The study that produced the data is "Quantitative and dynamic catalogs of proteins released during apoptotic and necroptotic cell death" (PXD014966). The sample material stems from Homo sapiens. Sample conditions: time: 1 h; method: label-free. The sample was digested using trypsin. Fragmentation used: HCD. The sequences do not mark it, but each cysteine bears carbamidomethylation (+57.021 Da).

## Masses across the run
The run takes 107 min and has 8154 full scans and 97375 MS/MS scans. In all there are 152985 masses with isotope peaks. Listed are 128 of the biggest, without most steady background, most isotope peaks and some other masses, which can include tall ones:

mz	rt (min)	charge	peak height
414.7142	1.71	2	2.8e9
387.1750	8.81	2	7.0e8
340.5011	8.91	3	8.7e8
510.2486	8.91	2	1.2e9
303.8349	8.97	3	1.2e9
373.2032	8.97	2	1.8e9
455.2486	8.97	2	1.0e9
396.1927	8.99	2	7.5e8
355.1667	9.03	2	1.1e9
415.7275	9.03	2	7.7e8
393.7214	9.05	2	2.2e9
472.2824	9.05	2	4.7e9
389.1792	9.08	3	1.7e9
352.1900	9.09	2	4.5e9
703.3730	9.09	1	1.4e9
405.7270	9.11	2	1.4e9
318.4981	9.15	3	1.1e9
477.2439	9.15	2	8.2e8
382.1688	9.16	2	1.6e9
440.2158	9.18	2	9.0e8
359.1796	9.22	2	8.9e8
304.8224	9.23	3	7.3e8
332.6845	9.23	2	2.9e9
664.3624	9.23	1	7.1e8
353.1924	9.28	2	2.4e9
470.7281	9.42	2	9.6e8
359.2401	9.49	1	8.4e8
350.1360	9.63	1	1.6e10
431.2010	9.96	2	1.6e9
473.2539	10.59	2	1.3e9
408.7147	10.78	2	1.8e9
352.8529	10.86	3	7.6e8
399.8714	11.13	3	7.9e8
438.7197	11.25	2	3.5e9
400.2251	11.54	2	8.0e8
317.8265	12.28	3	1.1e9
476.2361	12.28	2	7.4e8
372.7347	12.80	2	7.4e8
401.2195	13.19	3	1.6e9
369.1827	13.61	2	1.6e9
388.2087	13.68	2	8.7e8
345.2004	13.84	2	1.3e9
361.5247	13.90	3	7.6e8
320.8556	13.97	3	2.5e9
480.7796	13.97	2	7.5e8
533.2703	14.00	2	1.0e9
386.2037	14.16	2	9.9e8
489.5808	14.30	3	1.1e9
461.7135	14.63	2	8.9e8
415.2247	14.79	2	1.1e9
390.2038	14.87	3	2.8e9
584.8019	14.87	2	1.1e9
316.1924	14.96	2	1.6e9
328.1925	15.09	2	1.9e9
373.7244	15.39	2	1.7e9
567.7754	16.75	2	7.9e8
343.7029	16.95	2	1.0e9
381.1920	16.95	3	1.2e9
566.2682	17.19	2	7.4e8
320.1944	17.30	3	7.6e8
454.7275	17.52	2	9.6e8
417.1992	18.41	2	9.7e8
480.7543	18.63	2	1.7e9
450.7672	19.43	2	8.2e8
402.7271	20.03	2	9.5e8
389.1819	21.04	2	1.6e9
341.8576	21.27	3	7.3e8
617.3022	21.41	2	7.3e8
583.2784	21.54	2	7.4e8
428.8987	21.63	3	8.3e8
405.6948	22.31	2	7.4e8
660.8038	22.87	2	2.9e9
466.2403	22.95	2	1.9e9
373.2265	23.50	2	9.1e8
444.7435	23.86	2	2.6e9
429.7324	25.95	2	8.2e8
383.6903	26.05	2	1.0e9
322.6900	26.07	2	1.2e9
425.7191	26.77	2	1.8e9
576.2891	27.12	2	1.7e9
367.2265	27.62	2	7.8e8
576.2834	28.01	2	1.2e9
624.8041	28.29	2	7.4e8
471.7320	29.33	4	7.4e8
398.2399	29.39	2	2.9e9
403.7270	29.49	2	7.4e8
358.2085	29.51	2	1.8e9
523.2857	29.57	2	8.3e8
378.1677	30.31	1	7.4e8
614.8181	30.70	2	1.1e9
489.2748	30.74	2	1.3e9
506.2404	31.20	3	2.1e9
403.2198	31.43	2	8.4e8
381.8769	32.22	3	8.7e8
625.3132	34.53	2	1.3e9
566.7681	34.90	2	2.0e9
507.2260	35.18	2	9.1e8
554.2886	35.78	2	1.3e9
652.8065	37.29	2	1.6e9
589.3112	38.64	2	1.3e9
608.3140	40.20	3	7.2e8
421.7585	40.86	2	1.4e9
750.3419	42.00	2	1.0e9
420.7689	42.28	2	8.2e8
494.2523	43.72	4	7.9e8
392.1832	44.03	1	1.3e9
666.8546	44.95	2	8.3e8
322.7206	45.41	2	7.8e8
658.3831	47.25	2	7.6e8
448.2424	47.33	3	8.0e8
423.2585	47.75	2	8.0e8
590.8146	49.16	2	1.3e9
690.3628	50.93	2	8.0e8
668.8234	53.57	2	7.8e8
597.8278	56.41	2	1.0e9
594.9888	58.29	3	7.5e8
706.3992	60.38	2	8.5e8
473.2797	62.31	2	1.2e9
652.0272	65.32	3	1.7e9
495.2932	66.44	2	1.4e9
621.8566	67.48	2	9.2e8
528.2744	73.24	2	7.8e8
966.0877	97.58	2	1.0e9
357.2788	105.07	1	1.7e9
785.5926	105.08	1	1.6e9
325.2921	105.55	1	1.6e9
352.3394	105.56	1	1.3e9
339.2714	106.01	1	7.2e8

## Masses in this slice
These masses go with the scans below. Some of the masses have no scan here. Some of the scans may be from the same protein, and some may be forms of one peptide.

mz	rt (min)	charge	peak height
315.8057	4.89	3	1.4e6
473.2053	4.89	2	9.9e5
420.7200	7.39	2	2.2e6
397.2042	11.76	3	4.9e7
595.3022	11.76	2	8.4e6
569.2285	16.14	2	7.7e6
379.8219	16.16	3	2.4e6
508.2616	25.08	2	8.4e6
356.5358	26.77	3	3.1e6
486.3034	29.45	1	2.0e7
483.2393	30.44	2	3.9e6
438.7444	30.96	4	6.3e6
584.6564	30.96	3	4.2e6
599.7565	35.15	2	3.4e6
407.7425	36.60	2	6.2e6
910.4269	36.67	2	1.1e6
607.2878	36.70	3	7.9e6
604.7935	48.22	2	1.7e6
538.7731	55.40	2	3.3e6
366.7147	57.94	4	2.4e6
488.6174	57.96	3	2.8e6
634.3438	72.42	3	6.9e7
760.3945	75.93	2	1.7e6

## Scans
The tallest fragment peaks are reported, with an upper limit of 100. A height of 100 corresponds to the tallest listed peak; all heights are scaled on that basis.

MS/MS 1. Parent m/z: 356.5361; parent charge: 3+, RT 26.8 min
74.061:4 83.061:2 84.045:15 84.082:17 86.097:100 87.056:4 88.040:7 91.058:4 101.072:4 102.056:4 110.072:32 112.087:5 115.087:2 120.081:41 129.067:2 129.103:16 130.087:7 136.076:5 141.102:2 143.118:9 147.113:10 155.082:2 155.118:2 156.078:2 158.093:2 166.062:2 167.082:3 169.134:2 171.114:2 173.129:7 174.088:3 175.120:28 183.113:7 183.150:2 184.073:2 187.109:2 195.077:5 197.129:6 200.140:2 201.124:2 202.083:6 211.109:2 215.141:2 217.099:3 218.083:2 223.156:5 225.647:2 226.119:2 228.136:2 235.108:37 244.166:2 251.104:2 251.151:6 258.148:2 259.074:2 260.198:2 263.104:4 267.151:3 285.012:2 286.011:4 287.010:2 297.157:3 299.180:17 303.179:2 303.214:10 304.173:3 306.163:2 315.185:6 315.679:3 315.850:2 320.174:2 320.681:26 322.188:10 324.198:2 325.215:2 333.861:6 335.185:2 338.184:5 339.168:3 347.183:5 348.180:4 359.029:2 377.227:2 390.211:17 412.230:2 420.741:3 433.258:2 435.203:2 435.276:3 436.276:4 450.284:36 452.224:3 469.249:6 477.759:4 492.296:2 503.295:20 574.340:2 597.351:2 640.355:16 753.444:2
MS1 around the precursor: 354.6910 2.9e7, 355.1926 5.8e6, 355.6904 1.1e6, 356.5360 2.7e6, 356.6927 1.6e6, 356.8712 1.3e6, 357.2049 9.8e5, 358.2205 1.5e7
Possible identities:
#1 LNSIHISQR 99%
Source protein: Isoform 2 of Activating signal cointegrator 1 complex subunit 1 (ASCC1, Q8N9N2-2)
Assignments: 175.12 is y1, 303.18 is y2, 390.21 is y3, 503.30 is y4, 640.36 is y5, 320.68 is y5^2, 753.44 is y6, 377.23 is y6^2, 420.74 is y7^2, 477.76 is y8^2, 228.14 is b2, 158.09 is y1-NH3, 412.23 is y7-NH3^2, 469.25 is y8-NH3^2, 211.11 is b2-NH3, 297.16 is b3-H2O, 200.14 is a2, 320.17 is int. SIH-H2O, 338.18 is int. SIH, 452.22 is int. NSIH, 84.05 is immonium Q-NH3, 86.10 is immonium L/I, 87.06 is immonium N, 101.07 is immonium Q, 110.07 is immonium H, 112.09 is immonium R-NH3

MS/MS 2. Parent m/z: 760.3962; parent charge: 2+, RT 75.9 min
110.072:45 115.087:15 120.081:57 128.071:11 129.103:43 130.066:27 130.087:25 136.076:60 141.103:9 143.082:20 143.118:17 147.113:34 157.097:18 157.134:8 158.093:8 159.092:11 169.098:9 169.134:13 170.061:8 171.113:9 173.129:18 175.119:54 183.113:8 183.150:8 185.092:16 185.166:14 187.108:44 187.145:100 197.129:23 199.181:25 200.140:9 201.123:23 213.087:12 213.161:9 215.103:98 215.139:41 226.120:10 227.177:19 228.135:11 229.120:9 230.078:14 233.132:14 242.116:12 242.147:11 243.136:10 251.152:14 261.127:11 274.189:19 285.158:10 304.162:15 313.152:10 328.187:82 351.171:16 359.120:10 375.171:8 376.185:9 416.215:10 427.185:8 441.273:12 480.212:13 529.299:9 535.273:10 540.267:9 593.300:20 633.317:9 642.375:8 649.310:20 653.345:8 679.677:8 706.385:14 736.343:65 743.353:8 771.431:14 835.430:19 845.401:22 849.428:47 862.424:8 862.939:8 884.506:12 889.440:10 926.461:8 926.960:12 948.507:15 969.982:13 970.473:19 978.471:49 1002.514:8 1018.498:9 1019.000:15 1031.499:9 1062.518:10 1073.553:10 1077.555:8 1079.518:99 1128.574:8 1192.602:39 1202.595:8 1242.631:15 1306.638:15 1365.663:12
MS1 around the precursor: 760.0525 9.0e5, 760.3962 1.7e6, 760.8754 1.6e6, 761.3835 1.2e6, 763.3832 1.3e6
Possible identities:
#1 DVLLTELSNCTVR 99%
Source protein: Tubulin-specific chaperone C (TBCC, Q15814)
Assignments: 175.12 is y1, 274.19 is y2, 535.27 is y4, 649.31 is y5, 736.34 is y6, 849.43 is y7, 978.47 is y8, 1079.52 is y9, 540.27 is y9^2, 1192.60 is y10, 653.35 is y11^2, 215.10 is b2, 328.19 is b3, 441.27 is b4, 158.09 is y1-NH3, 416.22 is y7-H2O^2, 187.11 is a2
Another precursor seems to contribute: TLNDELEIIEGM(+15.99)K (2+), giving 147.11 is y1, 215.14 is b2, 351.17 is y3, 480.21 is y4, 593.30 is y5, 706.39 is y6, 835.43 is y7, 948.51 is y8, 1077.56 is y9

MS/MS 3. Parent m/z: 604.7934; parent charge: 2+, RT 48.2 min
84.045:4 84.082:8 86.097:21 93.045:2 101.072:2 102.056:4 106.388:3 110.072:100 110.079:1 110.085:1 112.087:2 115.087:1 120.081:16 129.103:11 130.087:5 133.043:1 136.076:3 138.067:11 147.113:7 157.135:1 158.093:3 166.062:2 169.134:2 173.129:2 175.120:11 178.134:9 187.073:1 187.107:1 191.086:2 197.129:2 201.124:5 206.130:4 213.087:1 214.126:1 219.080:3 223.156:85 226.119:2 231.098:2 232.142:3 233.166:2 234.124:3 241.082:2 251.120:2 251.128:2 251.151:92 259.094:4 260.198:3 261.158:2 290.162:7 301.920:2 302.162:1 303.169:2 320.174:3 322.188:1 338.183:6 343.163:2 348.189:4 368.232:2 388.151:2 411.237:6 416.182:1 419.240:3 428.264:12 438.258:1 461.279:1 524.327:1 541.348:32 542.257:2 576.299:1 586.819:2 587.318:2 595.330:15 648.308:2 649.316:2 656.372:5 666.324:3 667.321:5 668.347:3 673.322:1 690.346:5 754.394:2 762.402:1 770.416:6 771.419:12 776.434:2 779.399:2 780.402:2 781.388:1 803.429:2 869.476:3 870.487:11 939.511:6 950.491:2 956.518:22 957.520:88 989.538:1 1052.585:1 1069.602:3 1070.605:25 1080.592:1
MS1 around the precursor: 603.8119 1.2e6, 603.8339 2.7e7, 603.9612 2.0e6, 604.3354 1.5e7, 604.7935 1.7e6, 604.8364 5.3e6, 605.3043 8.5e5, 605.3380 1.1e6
Possible identities:
#1 EEFINDISGGK 90%
Source protein: Isoform 2 of Activating signal cointegrator 1 complex subunit 1 (ASCC1, Q8N9N2-2) (or a close relative)
Assignments: 147.11 is y1, 261.16 is y3, 348.19 is y4, 461.28 is y5, 576.30 is y6, 690.35 is y7, 803.43 is y8, 950.49 is y9, 259.09 is b2, 129.10 is y1-H2O, 130.09 is y1-NH3, 187.11 is y2-NH3, 673.32 is y7-NH3, 241.08 is b2-H2O, 388.15 is b3-H2O, 102.06 is a1, 231.10 is a2, 84.05 is immonium E-H2O, 84.08 is immonium K-NH3, 86.10 is immonium L/I, 120.08 is immonium F

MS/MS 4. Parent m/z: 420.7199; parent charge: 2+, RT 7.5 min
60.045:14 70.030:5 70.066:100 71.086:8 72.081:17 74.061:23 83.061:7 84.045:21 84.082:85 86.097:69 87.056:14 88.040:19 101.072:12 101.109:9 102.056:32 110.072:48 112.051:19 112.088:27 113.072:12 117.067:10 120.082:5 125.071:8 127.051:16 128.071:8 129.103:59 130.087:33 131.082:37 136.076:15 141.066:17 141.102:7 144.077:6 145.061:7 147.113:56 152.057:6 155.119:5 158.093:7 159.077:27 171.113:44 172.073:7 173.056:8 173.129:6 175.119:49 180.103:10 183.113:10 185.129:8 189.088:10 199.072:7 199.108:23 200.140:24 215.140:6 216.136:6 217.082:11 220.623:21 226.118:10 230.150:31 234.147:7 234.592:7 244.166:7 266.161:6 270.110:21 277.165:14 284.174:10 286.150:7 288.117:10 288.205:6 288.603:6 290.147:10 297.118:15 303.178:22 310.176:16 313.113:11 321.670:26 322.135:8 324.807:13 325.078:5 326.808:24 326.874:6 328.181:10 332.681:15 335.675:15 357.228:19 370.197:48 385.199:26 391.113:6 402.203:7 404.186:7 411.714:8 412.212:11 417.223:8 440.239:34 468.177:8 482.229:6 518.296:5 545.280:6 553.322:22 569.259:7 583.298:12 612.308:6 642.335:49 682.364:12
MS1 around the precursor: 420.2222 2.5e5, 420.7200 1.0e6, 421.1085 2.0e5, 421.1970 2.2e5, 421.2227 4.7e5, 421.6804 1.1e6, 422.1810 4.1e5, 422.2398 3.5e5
Possible identities:
#1 ASELHQR 98%
Source protein: Tubulin-specific chaperone C (TBCC, Q15814)
Assignments: 175.12 is y1, 303.18 is y2, 440.24 is y3, 553.32 is y4, 277.17 is y4^2, 682.36 is y5, 385.20 is y6^2, 159.08 is b2, 288.12 is b3, 158.09 is y1-NH3, 286.15 is y2-NH3, 332.68 is y5-H2O^2, 141.07 is b2-H2O, 270.11 is b3-H2O, 131.08 is a2, 411.71 is precursor-H2O^2, 60.05 is immonium S, 84.05 is immonium E-H2O, 86.10 is immonium L/I, 101.07 is immonium Q, 102.06 is immonium E, 110.07 is immonium H, 112.09 is immonium R-NH3

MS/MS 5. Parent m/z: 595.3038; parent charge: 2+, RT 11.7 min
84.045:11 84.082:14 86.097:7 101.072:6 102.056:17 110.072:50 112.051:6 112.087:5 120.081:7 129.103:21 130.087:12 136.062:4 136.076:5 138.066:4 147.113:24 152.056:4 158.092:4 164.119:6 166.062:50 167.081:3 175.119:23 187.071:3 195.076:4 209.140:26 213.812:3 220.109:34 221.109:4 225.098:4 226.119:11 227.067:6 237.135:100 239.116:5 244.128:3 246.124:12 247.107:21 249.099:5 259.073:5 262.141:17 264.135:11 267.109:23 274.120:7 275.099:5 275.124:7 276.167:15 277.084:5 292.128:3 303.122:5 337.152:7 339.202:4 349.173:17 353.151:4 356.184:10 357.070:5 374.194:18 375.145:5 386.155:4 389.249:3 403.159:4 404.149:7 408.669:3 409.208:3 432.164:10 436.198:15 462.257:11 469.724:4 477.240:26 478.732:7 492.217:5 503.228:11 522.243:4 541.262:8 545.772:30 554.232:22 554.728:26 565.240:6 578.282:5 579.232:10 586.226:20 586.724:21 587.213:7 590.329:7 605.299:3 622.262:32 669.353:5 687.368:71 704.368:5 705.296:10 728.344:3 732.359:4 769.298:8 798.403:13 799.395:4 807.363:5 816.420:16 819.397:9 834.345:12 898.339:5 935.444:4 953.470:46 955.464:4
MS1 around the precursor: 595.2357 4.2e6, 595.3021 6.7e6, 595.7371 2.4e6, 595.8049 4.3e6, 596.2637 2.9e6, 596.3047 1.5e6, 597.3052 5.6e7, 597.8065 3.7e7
Possible identities:
#1 VHHEPQLSDK 99%
Source protein: Calumenin (CALU, O43852)
Assignments: 147.11 is y1, 262.14 is y2, 349.17 is y3, 462.26 is y4, 687.37 is y6, 953.47 is y8, 477.24 is y8^2, 545.77 is y9^2, 237.14 is b2, 374.19 is b3, 728.34 is b6, 129.10 is y1-H2O, 130.09 is y1-NH3, 244.13 is y2-H2O, 669.35 is y6-H2O, 798.40 is y7-H2O, 356.18 is b3-H2O, 209.14 is a2, 226.12 is int. PQ, 239.12 is int. HE-CO, 249.10 is int. HE-H2O, 267.11 is int. HE, 275.12 is int. HH, 339.20 is int. PQL, 541.26 is int. PQLSD, 84.05 is immonium E-H2O, 84.08 is immonium K-NH3, 86.10 is immonium L/I, 101.07 is immonium Q, 102.06 is immonium E, 110.07 is immonium H
Another precursor seems to contribute: QYEM(+15.99)GECTR (2+), giving 175.12 is y1, 276.17 is y2, 292.13 is b2, 436.20 is y3, 565.24 is y4, 622.26 is y5, 769.30 is y6, 898.34 is y7

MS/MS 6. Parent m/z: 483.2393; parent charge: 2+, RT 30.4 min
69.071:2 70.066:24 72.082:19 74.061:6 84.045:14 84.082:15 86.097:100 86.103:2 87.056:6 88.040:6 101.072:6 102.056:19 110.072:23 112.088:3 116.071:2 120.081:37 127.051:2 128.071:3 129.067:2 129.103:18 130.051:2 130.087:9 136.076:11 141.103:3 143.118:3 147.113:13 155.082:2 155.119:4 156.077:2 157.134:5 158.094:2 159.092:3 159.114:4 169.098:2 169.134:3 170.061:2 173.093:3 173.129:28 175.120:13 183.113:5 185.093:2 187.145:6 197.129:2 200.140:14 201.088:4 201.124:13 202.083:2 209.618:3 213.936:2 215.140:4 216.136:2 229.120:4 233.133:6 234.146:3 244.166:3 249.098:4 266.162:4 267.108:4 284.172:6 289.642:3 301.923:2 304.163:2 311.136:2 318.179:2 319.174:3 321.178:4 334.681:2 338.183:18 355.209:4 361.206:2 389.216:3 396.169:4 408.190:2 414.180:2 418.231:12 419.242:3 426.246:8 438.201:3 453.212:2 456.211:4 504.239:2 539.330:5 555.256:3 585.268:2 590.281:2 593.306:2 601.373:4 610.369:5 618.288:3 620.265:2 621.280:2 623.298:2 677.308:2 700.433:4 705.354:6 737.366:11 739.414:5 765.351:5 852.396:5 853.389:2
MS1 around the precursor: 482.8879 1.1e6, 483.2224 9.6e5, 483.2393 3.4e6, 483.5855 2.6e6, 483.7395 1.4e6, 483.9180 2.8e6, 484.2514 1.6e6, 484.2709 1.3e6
Possible identities:
#1 SLFNDAGNK 99%
Source protein: BRCA1-associated RING domain protein 1 (BARD1, Q99728)
Assignments: 147.11 is y1, 318.18 is y3, 389.22 is y4, 504.24 is y5, 618.29 is y6, 765.35 is y7, 201.12 is b2, 129.10 is y1-H2O, 130.09 is y1-NH3, 183.11 is b2-H2O, 173.13 is a2, 84.08 is immonium K-NH3, 86.10 is immonium L/I, 87.06 is immonium N, 88.04 is immonium D, 120.08 is immonium F
Another precursor seems to contribute: EFHLNESGDPSSK (3+), giving 234.15 is y2, 321.18 is y3, 414.18 is b3, 418.23 is y4, 590.28 is y6, 677.31 is y7

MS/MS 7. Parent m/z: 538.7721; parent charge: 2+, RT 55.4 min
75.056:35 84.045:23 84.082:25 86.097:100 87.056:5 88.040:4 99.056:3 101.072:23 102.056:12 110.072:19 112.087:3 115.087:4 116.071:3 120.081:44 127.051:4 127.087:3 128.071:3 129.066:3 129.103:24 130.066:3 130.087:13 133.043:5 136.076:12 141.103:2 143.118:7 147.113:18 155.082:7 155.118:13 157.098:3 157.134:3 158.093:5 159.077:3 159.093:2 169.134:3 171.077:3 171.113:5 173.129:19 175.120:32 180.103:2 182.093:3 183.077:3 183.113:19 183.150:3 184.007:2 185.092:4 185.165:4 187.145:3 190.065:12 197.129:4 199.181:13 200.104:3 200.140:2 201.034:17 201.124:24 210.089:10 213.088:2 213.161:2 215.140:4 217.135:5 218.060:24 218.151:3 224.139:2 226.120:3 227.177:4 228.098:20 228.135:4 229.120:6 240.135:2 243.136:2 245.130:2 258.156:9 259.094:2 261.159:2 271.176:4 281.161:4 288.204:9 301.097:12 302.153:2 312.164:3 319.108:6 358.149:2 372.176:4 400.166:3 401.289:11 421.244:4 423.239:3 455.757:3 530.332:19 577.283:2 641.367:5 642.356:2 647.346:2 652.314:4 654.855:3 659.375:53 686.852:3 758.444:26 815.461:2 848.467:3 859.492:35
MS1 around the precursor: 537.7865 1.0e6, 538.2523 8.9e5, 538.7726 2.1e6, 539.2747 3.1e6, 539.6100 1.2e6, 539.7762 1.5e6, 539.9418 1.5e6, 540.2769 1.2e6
Possible identities:
#1 GCTVEELLR 99%
Source protein: RAS guanyl-releasing protein 2 (RASGRP2, Q7LDG7)
Assignments: 175.12 is y1, 288.20 is y2, 401.29 is y3, 530.33 is y4, 659.38 is y5, 758.44 is y6, 859.49 is y7, 218.06 is b2, 319.11 is b3, 158.09 is y1-NH3, 271.18 is y2-NH3, 641.37 is y5-H2O, 421.24 is y7-H2O^2, 301.10 is b3-H2O, 400.17 is b4-H2O, 190.07 is a2, 372.18 is int. EEL, 84.05 is immonium E-H2O, 86.10 is immonium L/I, 102.06 is immonium E, 112.09 is immonium R-NH3, 133.04 is immonium C(cam)

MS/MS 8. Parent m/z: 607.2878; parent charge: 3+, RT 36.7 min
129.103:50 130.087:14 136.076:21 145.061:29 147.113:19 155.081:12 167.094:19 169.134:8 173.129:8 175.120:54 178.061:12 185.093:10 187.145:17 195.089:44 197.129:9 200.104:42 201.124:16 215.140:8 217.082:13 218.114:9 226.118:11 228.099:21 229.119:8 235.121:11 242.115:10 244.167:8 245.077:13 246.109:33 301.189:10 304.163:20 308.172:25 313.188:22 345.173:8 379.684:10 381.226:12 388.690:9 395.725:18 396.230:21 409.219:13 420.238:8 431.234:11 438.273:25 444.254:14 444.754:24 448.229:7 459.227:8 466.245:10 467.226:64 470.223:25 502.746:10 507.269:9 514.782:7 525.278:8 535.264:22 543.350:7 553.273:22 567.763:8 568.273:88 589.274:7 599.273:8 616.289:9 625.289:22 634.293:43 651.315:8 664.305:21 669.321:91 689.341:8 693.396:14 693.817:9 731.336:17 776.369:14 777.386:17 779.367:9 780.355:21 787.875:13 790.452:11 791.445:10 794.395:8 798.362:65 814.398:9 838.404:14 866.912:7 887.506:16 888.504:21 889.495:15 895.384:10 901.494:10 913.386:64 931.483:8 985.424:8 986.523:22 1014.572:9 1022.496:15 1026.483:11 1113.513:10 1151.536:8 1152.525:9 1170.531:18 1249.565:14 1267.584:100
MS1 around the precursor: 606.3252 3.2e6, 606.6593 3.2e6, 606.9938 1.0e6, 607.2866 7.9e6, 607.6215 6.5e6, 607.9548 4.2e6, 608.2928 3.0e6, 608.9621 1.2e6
Possible identities:
#1 SGTLGHPGSLDETTYER 99%
Source protein: Frataxin, mitochondrial (FXN, Q16595)
Assignments: 175.12 is y1, 304.16 is y2, 467.23 is y3, 568.27 is y4, 669.32 is y5, 798.36 is y6, 913.39 is y7, 1026.48 is y8, 1113.51 is y9, 1170.53 is y10, 1267.58 is y11, 634.29 is y11^2, 731.34 is y13^2, 787.88 is y14^2, 838.40 is y15^2, 866.91 is y16^2, 145.06 is b2, 246.11 is b3, 553.27 is b6, 1022.50 is b11, 1151.54 is b12, 651.32 is y5-H2O, 780.36 is y6-H2O, 895.38 is y7-H2O, 1152.53 is y10-H2O, 1249.57 is y11-H2O, 625.29 is y11-H2O^2, 693.82 is y12-H2O^2, 779.37 is y14-NH3^2, 228.10 is b3-H2O, 535.26 is b6-H2O, 689.34 is b8-H2O, 345.17 is b8-H2O^2, 776.37 is b9-H2O, 388.69 is b9-H2O^2, 502.75 is b11-H2O^2, 218.11 is a3, 525.28 is a6, 155.08 is int. PG, 167.09 is int. GH-CO, 173.13 is int. SL-CO, 187.15 is int. TL-CO, 195.09 is int. GH, 197.13 is int. TL-H2O, 201.12 is int. SL, 215.14 is int. TL, 217.08 is int. DE-CO, 229.12 is int. LD, 235.12 is int. HP, 242.12 is int. PGS, 245.08 is int. DE, 308.17 is int. LGH, 409.22 is int. TLGH, 470.22 is int. PGSLD, 599.27 is int. PGSLDE, 136.08 is immonium Y
Another precursor seems to contribute: NKPGPYSSVPPPSAPPPK (3+), giving 147.11 is y1, 244.17 is y2, 438.27 is y4, 693.40 is y7, 790.45 is y8, 887.51 is y9

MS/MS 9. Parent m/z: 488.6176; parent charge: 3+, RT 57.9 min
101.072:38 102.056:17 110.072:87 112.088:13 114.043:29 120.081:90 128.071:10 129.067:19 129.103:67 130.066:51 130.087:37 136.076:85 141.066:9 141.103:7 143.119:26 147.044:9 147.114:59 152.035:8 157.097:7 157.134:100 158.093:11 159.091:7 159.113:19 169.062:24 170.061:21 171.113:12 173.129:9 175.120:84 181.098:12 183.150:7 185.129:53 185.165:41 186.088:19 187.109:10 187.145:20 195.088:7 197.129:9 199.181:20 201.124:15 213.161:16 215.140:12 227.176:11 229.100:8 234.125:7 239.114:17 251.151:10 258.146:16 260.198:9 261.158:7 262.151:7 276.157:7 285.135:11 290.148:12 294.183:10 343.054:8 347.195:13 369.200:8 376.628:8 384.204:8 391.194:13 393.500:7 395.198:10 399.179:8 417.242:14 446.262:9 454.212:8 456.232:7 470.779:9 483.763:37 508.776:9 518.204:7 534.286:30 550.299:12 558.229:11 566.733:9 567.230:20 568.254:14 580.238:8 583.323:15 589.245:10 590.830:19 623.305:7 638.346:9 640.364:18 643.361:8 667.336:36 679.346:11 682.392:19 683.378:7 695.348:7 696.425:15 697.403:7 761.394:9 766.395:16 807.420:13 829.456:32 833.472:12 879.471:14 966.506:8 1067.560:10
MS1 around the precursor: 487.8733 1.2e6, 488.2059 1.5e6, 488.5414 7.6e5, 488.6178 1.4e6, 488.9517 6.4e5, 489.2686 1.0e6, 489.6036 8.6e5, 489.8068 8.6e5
Possible identities:
#1 ALVITHFVHVAEK 99%
Source protein: RAS guanyl-releasing protein 2 (RASGRP2, Q7LDG7)
Assignments: 147.11 is y1, 276.16 is y2, 347.20 is y3, 446.26 is y4, 583.32 is y5, 682.39 is y6, 829.46 is y7, 483.76 is y8^2, 1067.56 is y9, 534.29 is y9^2, 590.83 is y10^2, 640.36 is y11^2, 185.13 is b2, 129.10 is y1-H2O, 130.09 is y1-NH3, 258.15 is y2-H2O, 157.13 is a2, 384.20 is int. HFV, 102.06 is immonium E, 110.07 is immonium H, 120.08 is immonium F

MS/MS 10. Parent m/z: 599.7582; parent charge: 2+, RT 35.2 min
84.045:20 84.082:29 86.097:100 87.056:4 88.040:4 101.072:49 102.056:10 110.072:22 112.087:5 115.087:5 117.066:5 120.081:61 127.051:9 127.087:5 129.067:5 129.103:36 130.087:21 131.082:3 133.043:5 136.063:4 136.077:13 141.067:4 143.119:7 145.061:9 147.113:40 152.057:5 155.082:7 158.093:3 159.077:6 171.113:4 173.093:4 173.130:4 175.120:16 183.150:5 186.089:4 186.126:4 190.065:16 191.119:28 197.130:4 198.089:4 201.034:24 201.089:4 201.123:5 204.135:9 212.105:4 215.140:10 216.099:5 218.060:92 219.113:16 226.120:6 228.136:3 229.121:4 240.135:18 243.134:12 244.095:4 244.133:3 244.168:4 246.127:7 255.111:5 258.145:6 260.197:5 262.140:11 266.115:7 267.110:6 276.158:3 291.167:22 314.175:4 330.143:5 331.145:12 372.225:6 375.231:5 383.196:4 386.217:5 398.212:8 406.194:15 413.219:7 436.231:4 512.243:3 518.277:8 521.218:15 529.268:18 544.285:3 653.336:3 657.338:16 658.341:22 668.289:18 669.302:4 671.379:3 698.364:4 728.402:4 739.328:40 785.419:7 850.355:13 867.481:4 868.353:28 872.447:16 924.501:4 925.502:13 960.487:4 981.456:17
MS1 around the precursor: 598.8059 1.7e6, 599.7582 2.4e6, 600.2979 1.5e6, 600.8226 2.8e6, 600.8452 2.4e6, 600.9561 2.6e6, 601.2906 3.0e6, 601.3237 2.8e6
Possible identities:
#1 GCIEAFDDSGK 99%
Source protein: RAS guanyl-releasing protein 2 (RASGRP2, Q7LDG7)
Assignments: 147.11 is y1, 204.14 is y2, 291.17 is y3, 406.19 is y4, 521.22 is y5, 668.29 is y6, 739.33 is y7, 981.46 is y9, 218.06 is b2, 331.15 is b3, 129.10 is y1-H2O, 130.09 is y1-NH3, 186.13 is y2-H2O, 850.36 is y8-H2O, 190.07 is a2, 173.09 is int. EA-CO, 191.12 is int. AF-CO, 201.09 is int. EA, 215.14 is int. IE-CO, 219.11 is int. AF, 243.13 is int. IE, 314.18 is int. IEA, 84.05 is immonium E-H2O, 84.08 is immonium K-NH3, 86.10 is immonium L/I, 88.04 is immonium D, 102.06 is immonium E, 120.08 is immonium F, 133.04 is immonium C(cam)
Another precursor seems to contribute: GSQGPLPFHEK (2+), giving 145.06 is b2, 276.16 is y2, 330.14 is b4, 413.22 is y3, 657.34 is y5, 924.50 is y8

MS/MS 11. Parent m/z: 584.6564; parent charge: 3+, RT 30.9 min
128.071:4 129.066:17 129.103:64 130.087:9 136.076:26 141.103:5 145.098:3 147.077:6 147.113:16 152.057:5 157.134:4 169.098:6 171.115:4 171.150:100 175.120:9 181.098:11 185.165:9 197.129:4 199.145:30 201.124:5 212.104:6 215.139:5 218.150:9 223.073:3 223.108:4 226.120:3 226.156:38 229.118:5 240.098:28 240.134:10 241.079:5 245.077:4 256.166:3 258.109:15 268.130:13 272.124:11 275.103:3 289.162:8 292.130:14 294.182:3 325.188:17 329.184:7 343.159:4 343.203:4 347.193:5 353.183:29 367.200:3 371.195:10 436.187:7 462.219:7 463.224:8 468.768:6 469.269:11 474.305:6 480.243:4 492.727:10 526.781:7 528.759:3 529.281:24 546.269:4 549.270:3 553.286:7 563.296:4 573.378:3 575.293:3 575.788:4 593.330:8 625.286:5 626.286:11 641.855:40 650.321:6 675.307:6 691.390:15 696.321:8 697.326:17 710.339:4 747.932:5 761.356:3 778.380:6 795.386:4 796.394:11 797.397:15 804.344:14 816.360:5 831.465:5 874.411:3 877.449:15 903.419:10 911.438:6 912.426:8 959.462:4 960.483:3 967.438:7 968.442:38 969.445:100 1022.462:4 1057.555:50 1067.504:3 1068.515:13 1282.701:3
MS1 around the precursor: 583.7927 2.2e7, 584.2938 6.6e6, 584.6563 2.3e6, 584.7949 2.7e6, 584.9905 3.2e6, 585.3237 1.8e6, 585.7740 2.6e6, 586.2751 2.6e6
Possible identities:
#1 EQIVPKPEEEVAQKK 99%
Source protein: Large ribosomal subunit protein uL22 (RPL17, P18621)
Assignments: 147.11 is y1, 474.31 is y4, 573.38 is y5, 831.47 is y7, 1057.56 is y9, 529.28 is y9^2, 593.33 is y10^2, 1282.70 is y11, 641.86 is y11^2, 691.39 is y12^2, 747.93 is y13^2, 258.11 is b2, 371.20 is b3, 129.10 is y1-H2O, 130.09 is y1-NH3, 240.10 is b2-H2O, 241.08 is b2-NH3, 353.18 is b3-H2O, 710.34 is int. PKPEEE
Another precursor seems to contribute: VVGDVAYDEAK (2+), giving 199.15 is b2, 218.15 is y2, 256.17 is b3, 347.19 is y3, 462.22 is y4, 625.29 is y5, 696.32 is y6, 795.39 is y7, 967.44 is y9

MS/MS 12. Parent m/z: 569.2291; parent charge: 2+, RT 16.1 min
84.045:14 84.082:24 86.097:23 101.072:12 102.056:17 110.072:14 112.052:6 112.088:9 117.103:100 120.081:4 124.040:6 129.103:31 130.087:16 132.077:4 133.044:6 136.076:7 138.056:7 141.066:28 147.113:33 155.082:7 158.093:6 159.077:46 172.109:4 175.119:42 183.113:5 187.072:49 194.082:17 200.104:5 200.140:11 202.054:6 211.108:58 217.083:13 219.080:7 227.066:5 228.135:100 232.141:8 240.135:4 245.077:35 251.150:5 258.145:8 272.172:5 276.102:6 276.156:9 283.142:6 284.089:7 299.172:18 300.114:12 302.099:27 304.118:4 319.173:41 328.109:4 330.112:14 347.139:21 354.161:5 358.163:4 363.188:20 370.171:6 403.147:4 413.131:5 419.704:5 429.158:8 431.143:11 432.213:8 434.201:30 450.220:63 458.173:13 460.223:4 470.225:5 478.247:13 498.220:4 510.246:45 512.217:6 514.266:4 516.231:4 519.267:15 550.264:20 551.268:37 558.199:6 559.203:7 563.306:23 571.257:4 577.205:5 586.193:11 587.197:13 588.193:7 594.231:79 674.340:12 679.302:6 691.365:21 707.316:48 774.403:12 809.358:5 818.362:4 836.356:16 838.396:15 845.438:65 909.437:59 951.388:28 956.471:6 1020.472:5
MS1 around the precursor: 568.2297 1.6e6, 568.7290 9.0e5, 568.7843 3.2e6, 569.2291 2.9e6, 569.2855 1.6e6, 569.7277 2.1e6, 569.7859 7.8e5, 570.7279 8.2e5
Possible identities:
#1 GEDELCDSGR 99%
Source protein: A-kinase anchor protein 8 (AKAP8, O43823)
Assignments: 175.12 is y1, 232.14 is y2, 319.17 is y3, 434.20 is y4, 594.23 is y5, 707.32 is y6, 354.16 is y6^2, 836.36 is y7, 951.39 is y8, 187.07 is b2, 302.10 is b3, 431.14 is b4, 158.09 is y1-NH3, 577.21 is y5-NH3, 284.09 is b3-H2O, 413.13 is b4-H2O, 159.08 is a2, 403.15 is a4, 358.16 is int. DEL, 84.05 is immonium E-H2O, 86.10 is immonium L/I, 102.06 is immonium E, 112.09 is immonium R-NH3, 133.04 is immonium C(cam)
Another precursor seems to contribute: VQAM(+15.99)QISSEK (2+), giving 147.11 is y1, 228.14 is b2, 276.16 is y2, 299.17 is b3, 363.19 is y3, 450.22 is y4, 563.31 is y5, 691.37 is y6, 838.40 is y7, 909.44 is y8

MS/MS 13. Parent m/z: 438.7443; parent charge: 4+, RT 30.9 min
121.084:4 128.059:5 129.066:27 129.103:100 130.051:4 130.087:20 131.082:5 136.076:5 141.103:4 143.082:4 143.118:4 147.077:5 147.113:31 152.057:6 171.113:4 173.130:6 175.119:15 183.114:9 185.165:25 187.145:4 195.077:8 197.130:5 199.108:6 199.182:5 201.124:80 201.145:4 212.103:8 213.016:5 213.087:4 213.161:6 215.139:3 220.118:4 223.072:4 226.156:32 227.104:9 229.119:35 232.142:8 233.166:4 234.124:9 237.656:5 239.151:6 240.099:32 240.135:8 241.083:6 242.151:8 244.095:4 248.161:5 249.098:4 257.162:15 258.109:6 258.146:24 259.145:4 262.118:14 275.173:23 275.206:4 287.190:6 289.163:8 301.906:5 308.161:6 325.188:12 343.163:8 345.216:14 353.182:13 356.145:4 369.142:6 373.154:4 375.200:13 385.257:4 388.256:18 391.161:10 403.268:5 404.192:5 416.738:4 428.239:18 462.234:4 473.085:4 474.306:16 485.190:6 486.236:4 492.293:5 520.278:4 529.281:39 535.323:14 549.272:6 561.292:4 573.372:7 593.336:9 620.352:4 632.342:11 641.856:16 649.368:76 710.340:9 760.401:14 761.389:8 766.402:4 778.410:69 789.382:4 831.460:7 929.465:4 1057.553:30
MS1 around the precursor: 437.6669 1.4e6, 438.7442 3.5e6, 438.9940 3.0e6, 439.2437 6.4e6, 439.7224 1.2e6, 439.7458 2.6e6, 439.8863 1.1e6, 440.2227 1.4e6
The same neutral mass as scan 11, at another charge and at about the same time. Shared peaks include that scan's b2, y1, y4, y5, y7, y9, y9^2 and y11^2.
Possible identities:
#1 EQIVPKPEEEVAQKK 99%
Source protein: Large ribosomal subunit protein uL22 (RPL17, P18621)
Assignments: 147.11 is y1, 275.21 is y2, 403.27 is y3, 474.31 is y4, 237.66 is y4^2, 573.37 is y5, 287.19 is y5^2, 831.46 is y7, 1057.55 is y9, 529.28 is y9^2, 641.86 is y11^2, 428.24 is y11^3, 258.11 is b2, 129.10 is y1-H2O, 130.09 is y1-NH3, 385.26 is y3-H2O, 520.28 is y9-H2O^2, 240.10 is b2-H2O, 241.08 is b2-NH3, 356.15 is int. PEE, 485.19 is int. PEEE, 710.34 is int. PKPEEE

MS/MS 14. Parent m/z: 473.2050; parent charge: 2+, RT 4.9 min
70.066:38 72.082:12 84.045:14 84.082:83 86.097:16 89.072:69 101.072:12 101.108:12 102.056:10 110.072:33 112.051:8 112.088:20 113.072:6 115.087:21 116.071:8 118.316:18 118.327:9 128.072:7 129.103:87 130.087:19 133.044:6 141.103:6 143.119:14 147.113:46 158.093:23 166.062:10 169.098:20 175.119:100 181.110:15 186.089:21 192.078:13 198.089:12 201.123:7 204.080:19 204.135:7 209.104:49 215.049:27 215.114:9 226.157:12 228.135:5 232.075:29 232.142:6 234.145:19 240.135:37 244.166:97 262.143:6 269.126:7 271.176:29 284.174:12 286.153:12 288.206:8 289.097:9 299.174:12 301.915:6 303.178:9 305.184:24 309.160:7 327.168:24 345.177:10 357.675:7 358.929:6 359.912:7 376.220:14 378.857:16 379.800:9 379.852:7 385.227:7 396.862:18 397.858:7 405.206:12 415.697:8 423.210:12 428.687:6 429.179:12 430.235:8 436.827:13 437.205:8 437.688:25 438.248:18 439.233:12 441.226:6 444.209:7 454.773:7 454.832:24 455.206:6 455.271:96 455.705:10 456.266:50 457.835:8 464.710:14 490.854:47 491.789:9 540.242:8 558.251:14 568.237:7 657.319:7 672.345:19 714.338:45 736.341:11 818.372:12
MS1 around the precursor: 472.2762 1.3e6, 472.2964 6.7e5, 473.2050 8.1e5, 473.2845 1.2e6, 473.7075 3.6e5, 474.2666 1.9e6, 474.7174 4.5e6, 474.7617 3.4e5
Possible identities:
#1 ACGVNCHK 99%
Source protein: RAS guanyl-releasing protein 2 (RASGRP2, Q7LDG7)
Assignments: 147.11 is y1, 284.17 is y2, 444.21 is y3, 558.25 is y4, 657.32 is y5, 714.34 is y6, 357.68 is y6^2, 437.69 is y7^2, 232.08 is b2, 289.10 is b3, 129.10 is y1-H2O, 130.09 is y1-NH3, 540.24 is y4-H2O, 429.18 is y7-NH3^2, 204.08 is a2, 72.08 is immonium V, 84.08 is immonium K-NH3, 101.11 is immonium K, 110.07 is immonium H, 133.04 is immonium C(cam)

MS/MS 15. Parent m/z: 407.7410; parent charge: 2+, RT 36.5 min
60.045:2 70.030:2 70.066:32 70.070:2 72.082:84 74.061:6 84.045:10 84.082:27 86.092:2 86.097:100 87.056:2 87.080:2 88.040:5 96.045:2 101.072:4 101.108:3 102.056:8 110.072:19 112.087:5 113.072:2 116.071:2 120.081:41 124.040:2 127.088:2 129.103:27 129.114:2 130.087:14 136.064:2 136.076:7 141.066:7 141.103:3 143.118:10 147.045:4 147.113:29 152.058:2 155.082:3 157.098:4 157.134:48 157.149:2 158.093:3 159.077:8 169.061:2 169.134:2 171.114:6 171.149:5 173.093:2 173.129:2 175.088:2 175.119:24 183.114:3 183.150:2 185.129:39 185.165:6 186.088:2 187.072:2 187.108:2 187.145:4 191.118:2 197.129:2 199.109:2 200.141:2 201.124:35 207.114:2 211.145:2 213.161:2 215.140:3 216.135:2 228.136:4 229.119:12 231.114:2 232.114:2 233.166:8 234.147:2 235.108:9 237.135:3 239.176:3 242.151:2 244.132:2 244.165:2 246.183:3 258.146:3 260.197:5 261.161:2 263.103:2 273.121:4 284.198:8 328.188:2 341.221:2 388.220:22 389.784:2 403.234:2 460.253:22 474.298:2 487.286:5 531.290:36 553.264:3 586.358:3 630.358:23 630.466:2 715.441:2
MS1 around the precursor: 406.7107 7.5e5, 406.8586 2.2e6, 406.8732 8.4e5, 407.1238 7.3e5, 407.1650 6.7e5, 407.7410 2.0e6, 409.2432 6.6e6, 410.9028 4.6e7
Possible identities: unidentified

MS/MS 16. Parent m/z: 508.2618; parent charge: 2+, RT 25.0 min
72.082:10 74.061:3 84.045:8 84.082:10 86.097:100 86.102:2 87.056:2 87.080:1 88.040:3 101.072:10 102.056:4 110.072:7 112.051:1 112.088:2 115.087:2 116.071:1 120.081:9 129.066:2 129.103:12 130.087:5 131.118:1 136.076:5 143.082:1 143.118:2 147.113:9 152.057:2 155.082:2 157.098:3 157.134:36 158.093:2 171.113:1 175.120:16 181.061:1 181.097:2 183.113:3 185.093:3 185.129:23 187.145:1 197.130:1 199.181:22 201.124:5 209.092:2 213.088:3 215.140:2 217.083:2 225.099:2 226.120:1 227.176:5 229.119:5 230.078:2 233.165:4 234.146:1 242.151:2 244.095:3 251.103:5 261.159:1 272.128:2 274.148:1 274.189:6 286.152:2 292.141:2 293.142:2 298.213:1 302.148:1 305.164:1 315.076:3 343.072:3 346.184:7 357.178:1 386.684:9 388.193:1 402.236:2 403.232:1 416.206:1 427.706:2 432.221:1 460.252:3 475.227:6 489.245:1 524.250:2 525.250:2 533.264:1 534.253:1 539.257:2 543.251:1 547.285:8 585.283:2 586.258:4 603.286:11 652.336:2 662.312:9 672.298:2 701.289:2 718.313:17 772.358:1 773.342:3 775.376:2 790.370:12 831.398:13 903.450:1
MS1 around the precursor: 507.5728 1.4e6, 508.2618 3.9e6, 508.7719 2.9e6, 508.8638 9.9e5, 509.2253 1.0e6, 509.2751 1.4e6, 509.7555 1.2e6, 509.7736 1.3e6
Possible identities:
#1 ALLDQEGNR 99%
Source protein: RAS guanyl-releasing protein 2 (RASGRP2, Q7LDG7)
Assignments: 175.12 is y1, 346.18 is y3, 475.23 is y4, 603.29 is y5, 302.15 is y5^2, 718.31 is y6, 831.40 is y7, 416.21 is y7^2, 185.13 is b2, 298.21 is b3, 158.09 is y1-NH3, 586.26 is y5-NH3, 293.14 is y5-H2O^2, 701.29 is y6-NH3, 652.34 is b6-H2O, 157.13 is a2, 199.18 is int. LL-CO, 201.12 is int. LD-CO, 227.18 is int. LL, 229.12 is int. LD, 244.10 is int. DQ, 357.18 is int. LDQ, 84.05 is immonium E-H2O, 86.10 is immonium L/I, 87.06 is immonium N, 88.04 is immonium D, 101.07 is immonium Q, 102.06 is immonium E, 112.09 is immonium R-NH3

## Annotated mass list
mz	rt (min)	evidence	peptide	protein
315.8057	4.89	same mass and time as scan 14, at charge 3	ACGVNCHK	RASGRP2
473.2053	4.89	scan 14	ACGVNCHK	RASGRP2
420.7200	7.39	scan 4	ASELHQR	TBCC
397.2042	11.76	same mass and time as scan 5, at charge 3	VHHEPQLSDK	CALU
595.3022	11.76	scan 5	VHHEPQLSDK	CALU
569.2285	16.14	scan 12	GEDELCDSGR	AKAP8
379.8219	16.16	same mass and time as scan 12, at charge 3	GEDELCDSGR	AKAP8
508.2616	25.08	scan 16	ALLDQEGNR	RASGRP2
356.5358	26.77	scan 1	LNSIHISQR	ASCC1
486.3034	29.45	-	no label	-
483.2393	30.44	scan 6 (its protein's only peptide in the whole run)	SLFNDAGNK	BARD1 (rests on one peptide)
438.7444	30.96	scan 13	EQIVPKPEEEVAQKK	RPL17
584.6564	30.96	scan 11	EQIVPKPEEEVAQKK	RPL17
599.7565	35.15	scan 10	GCIEAFDDSGK	RASGRP2
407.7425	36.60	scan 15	no label	-
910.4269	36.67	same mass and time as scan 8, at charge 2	SGTLGHPGSLDETTYER	FXN
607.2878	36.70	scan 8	SGTLGHPGSLDETTYER	FXN
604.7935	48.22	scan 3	EEFINDISGGK	ASCC1 (or a close relative)
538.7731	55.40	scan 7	GCTVEELLR	RASGRP2
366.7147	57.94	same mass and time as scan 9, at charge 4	ALVITHFVHVAEK	RASGRP2
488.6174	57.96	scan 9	ALVITHFVHVAEK	RASGRP2
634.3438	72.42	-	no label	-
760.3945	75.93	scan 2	DVLLTELSNCTVR	TBCC

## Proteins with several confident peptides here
- Scans 1 and 3: 2 peptides of Isoform 2 of Activating signal cointegrator 1 complex subunit 1 (ASCC1, Q8N9N2-2). These scans cover residues 205-215 and 331-339 of its 357 residues. 1 of the peptides could also come from a close relative.
- Scans 2 and 4: 2 peptides of Tubulin-specific chaperone C (TBCC, Q15814). These scans cover residues 198-217 of its 346 residues.
- Scans 7, 9, 10, 14 and 16: 5 peptides of RAS guanyl-releasing protein 2 (RASGRP2, Q7LDG7). These scans cover residues 10-29, 105-113, 221-233 and 531-538 of its 609 residues.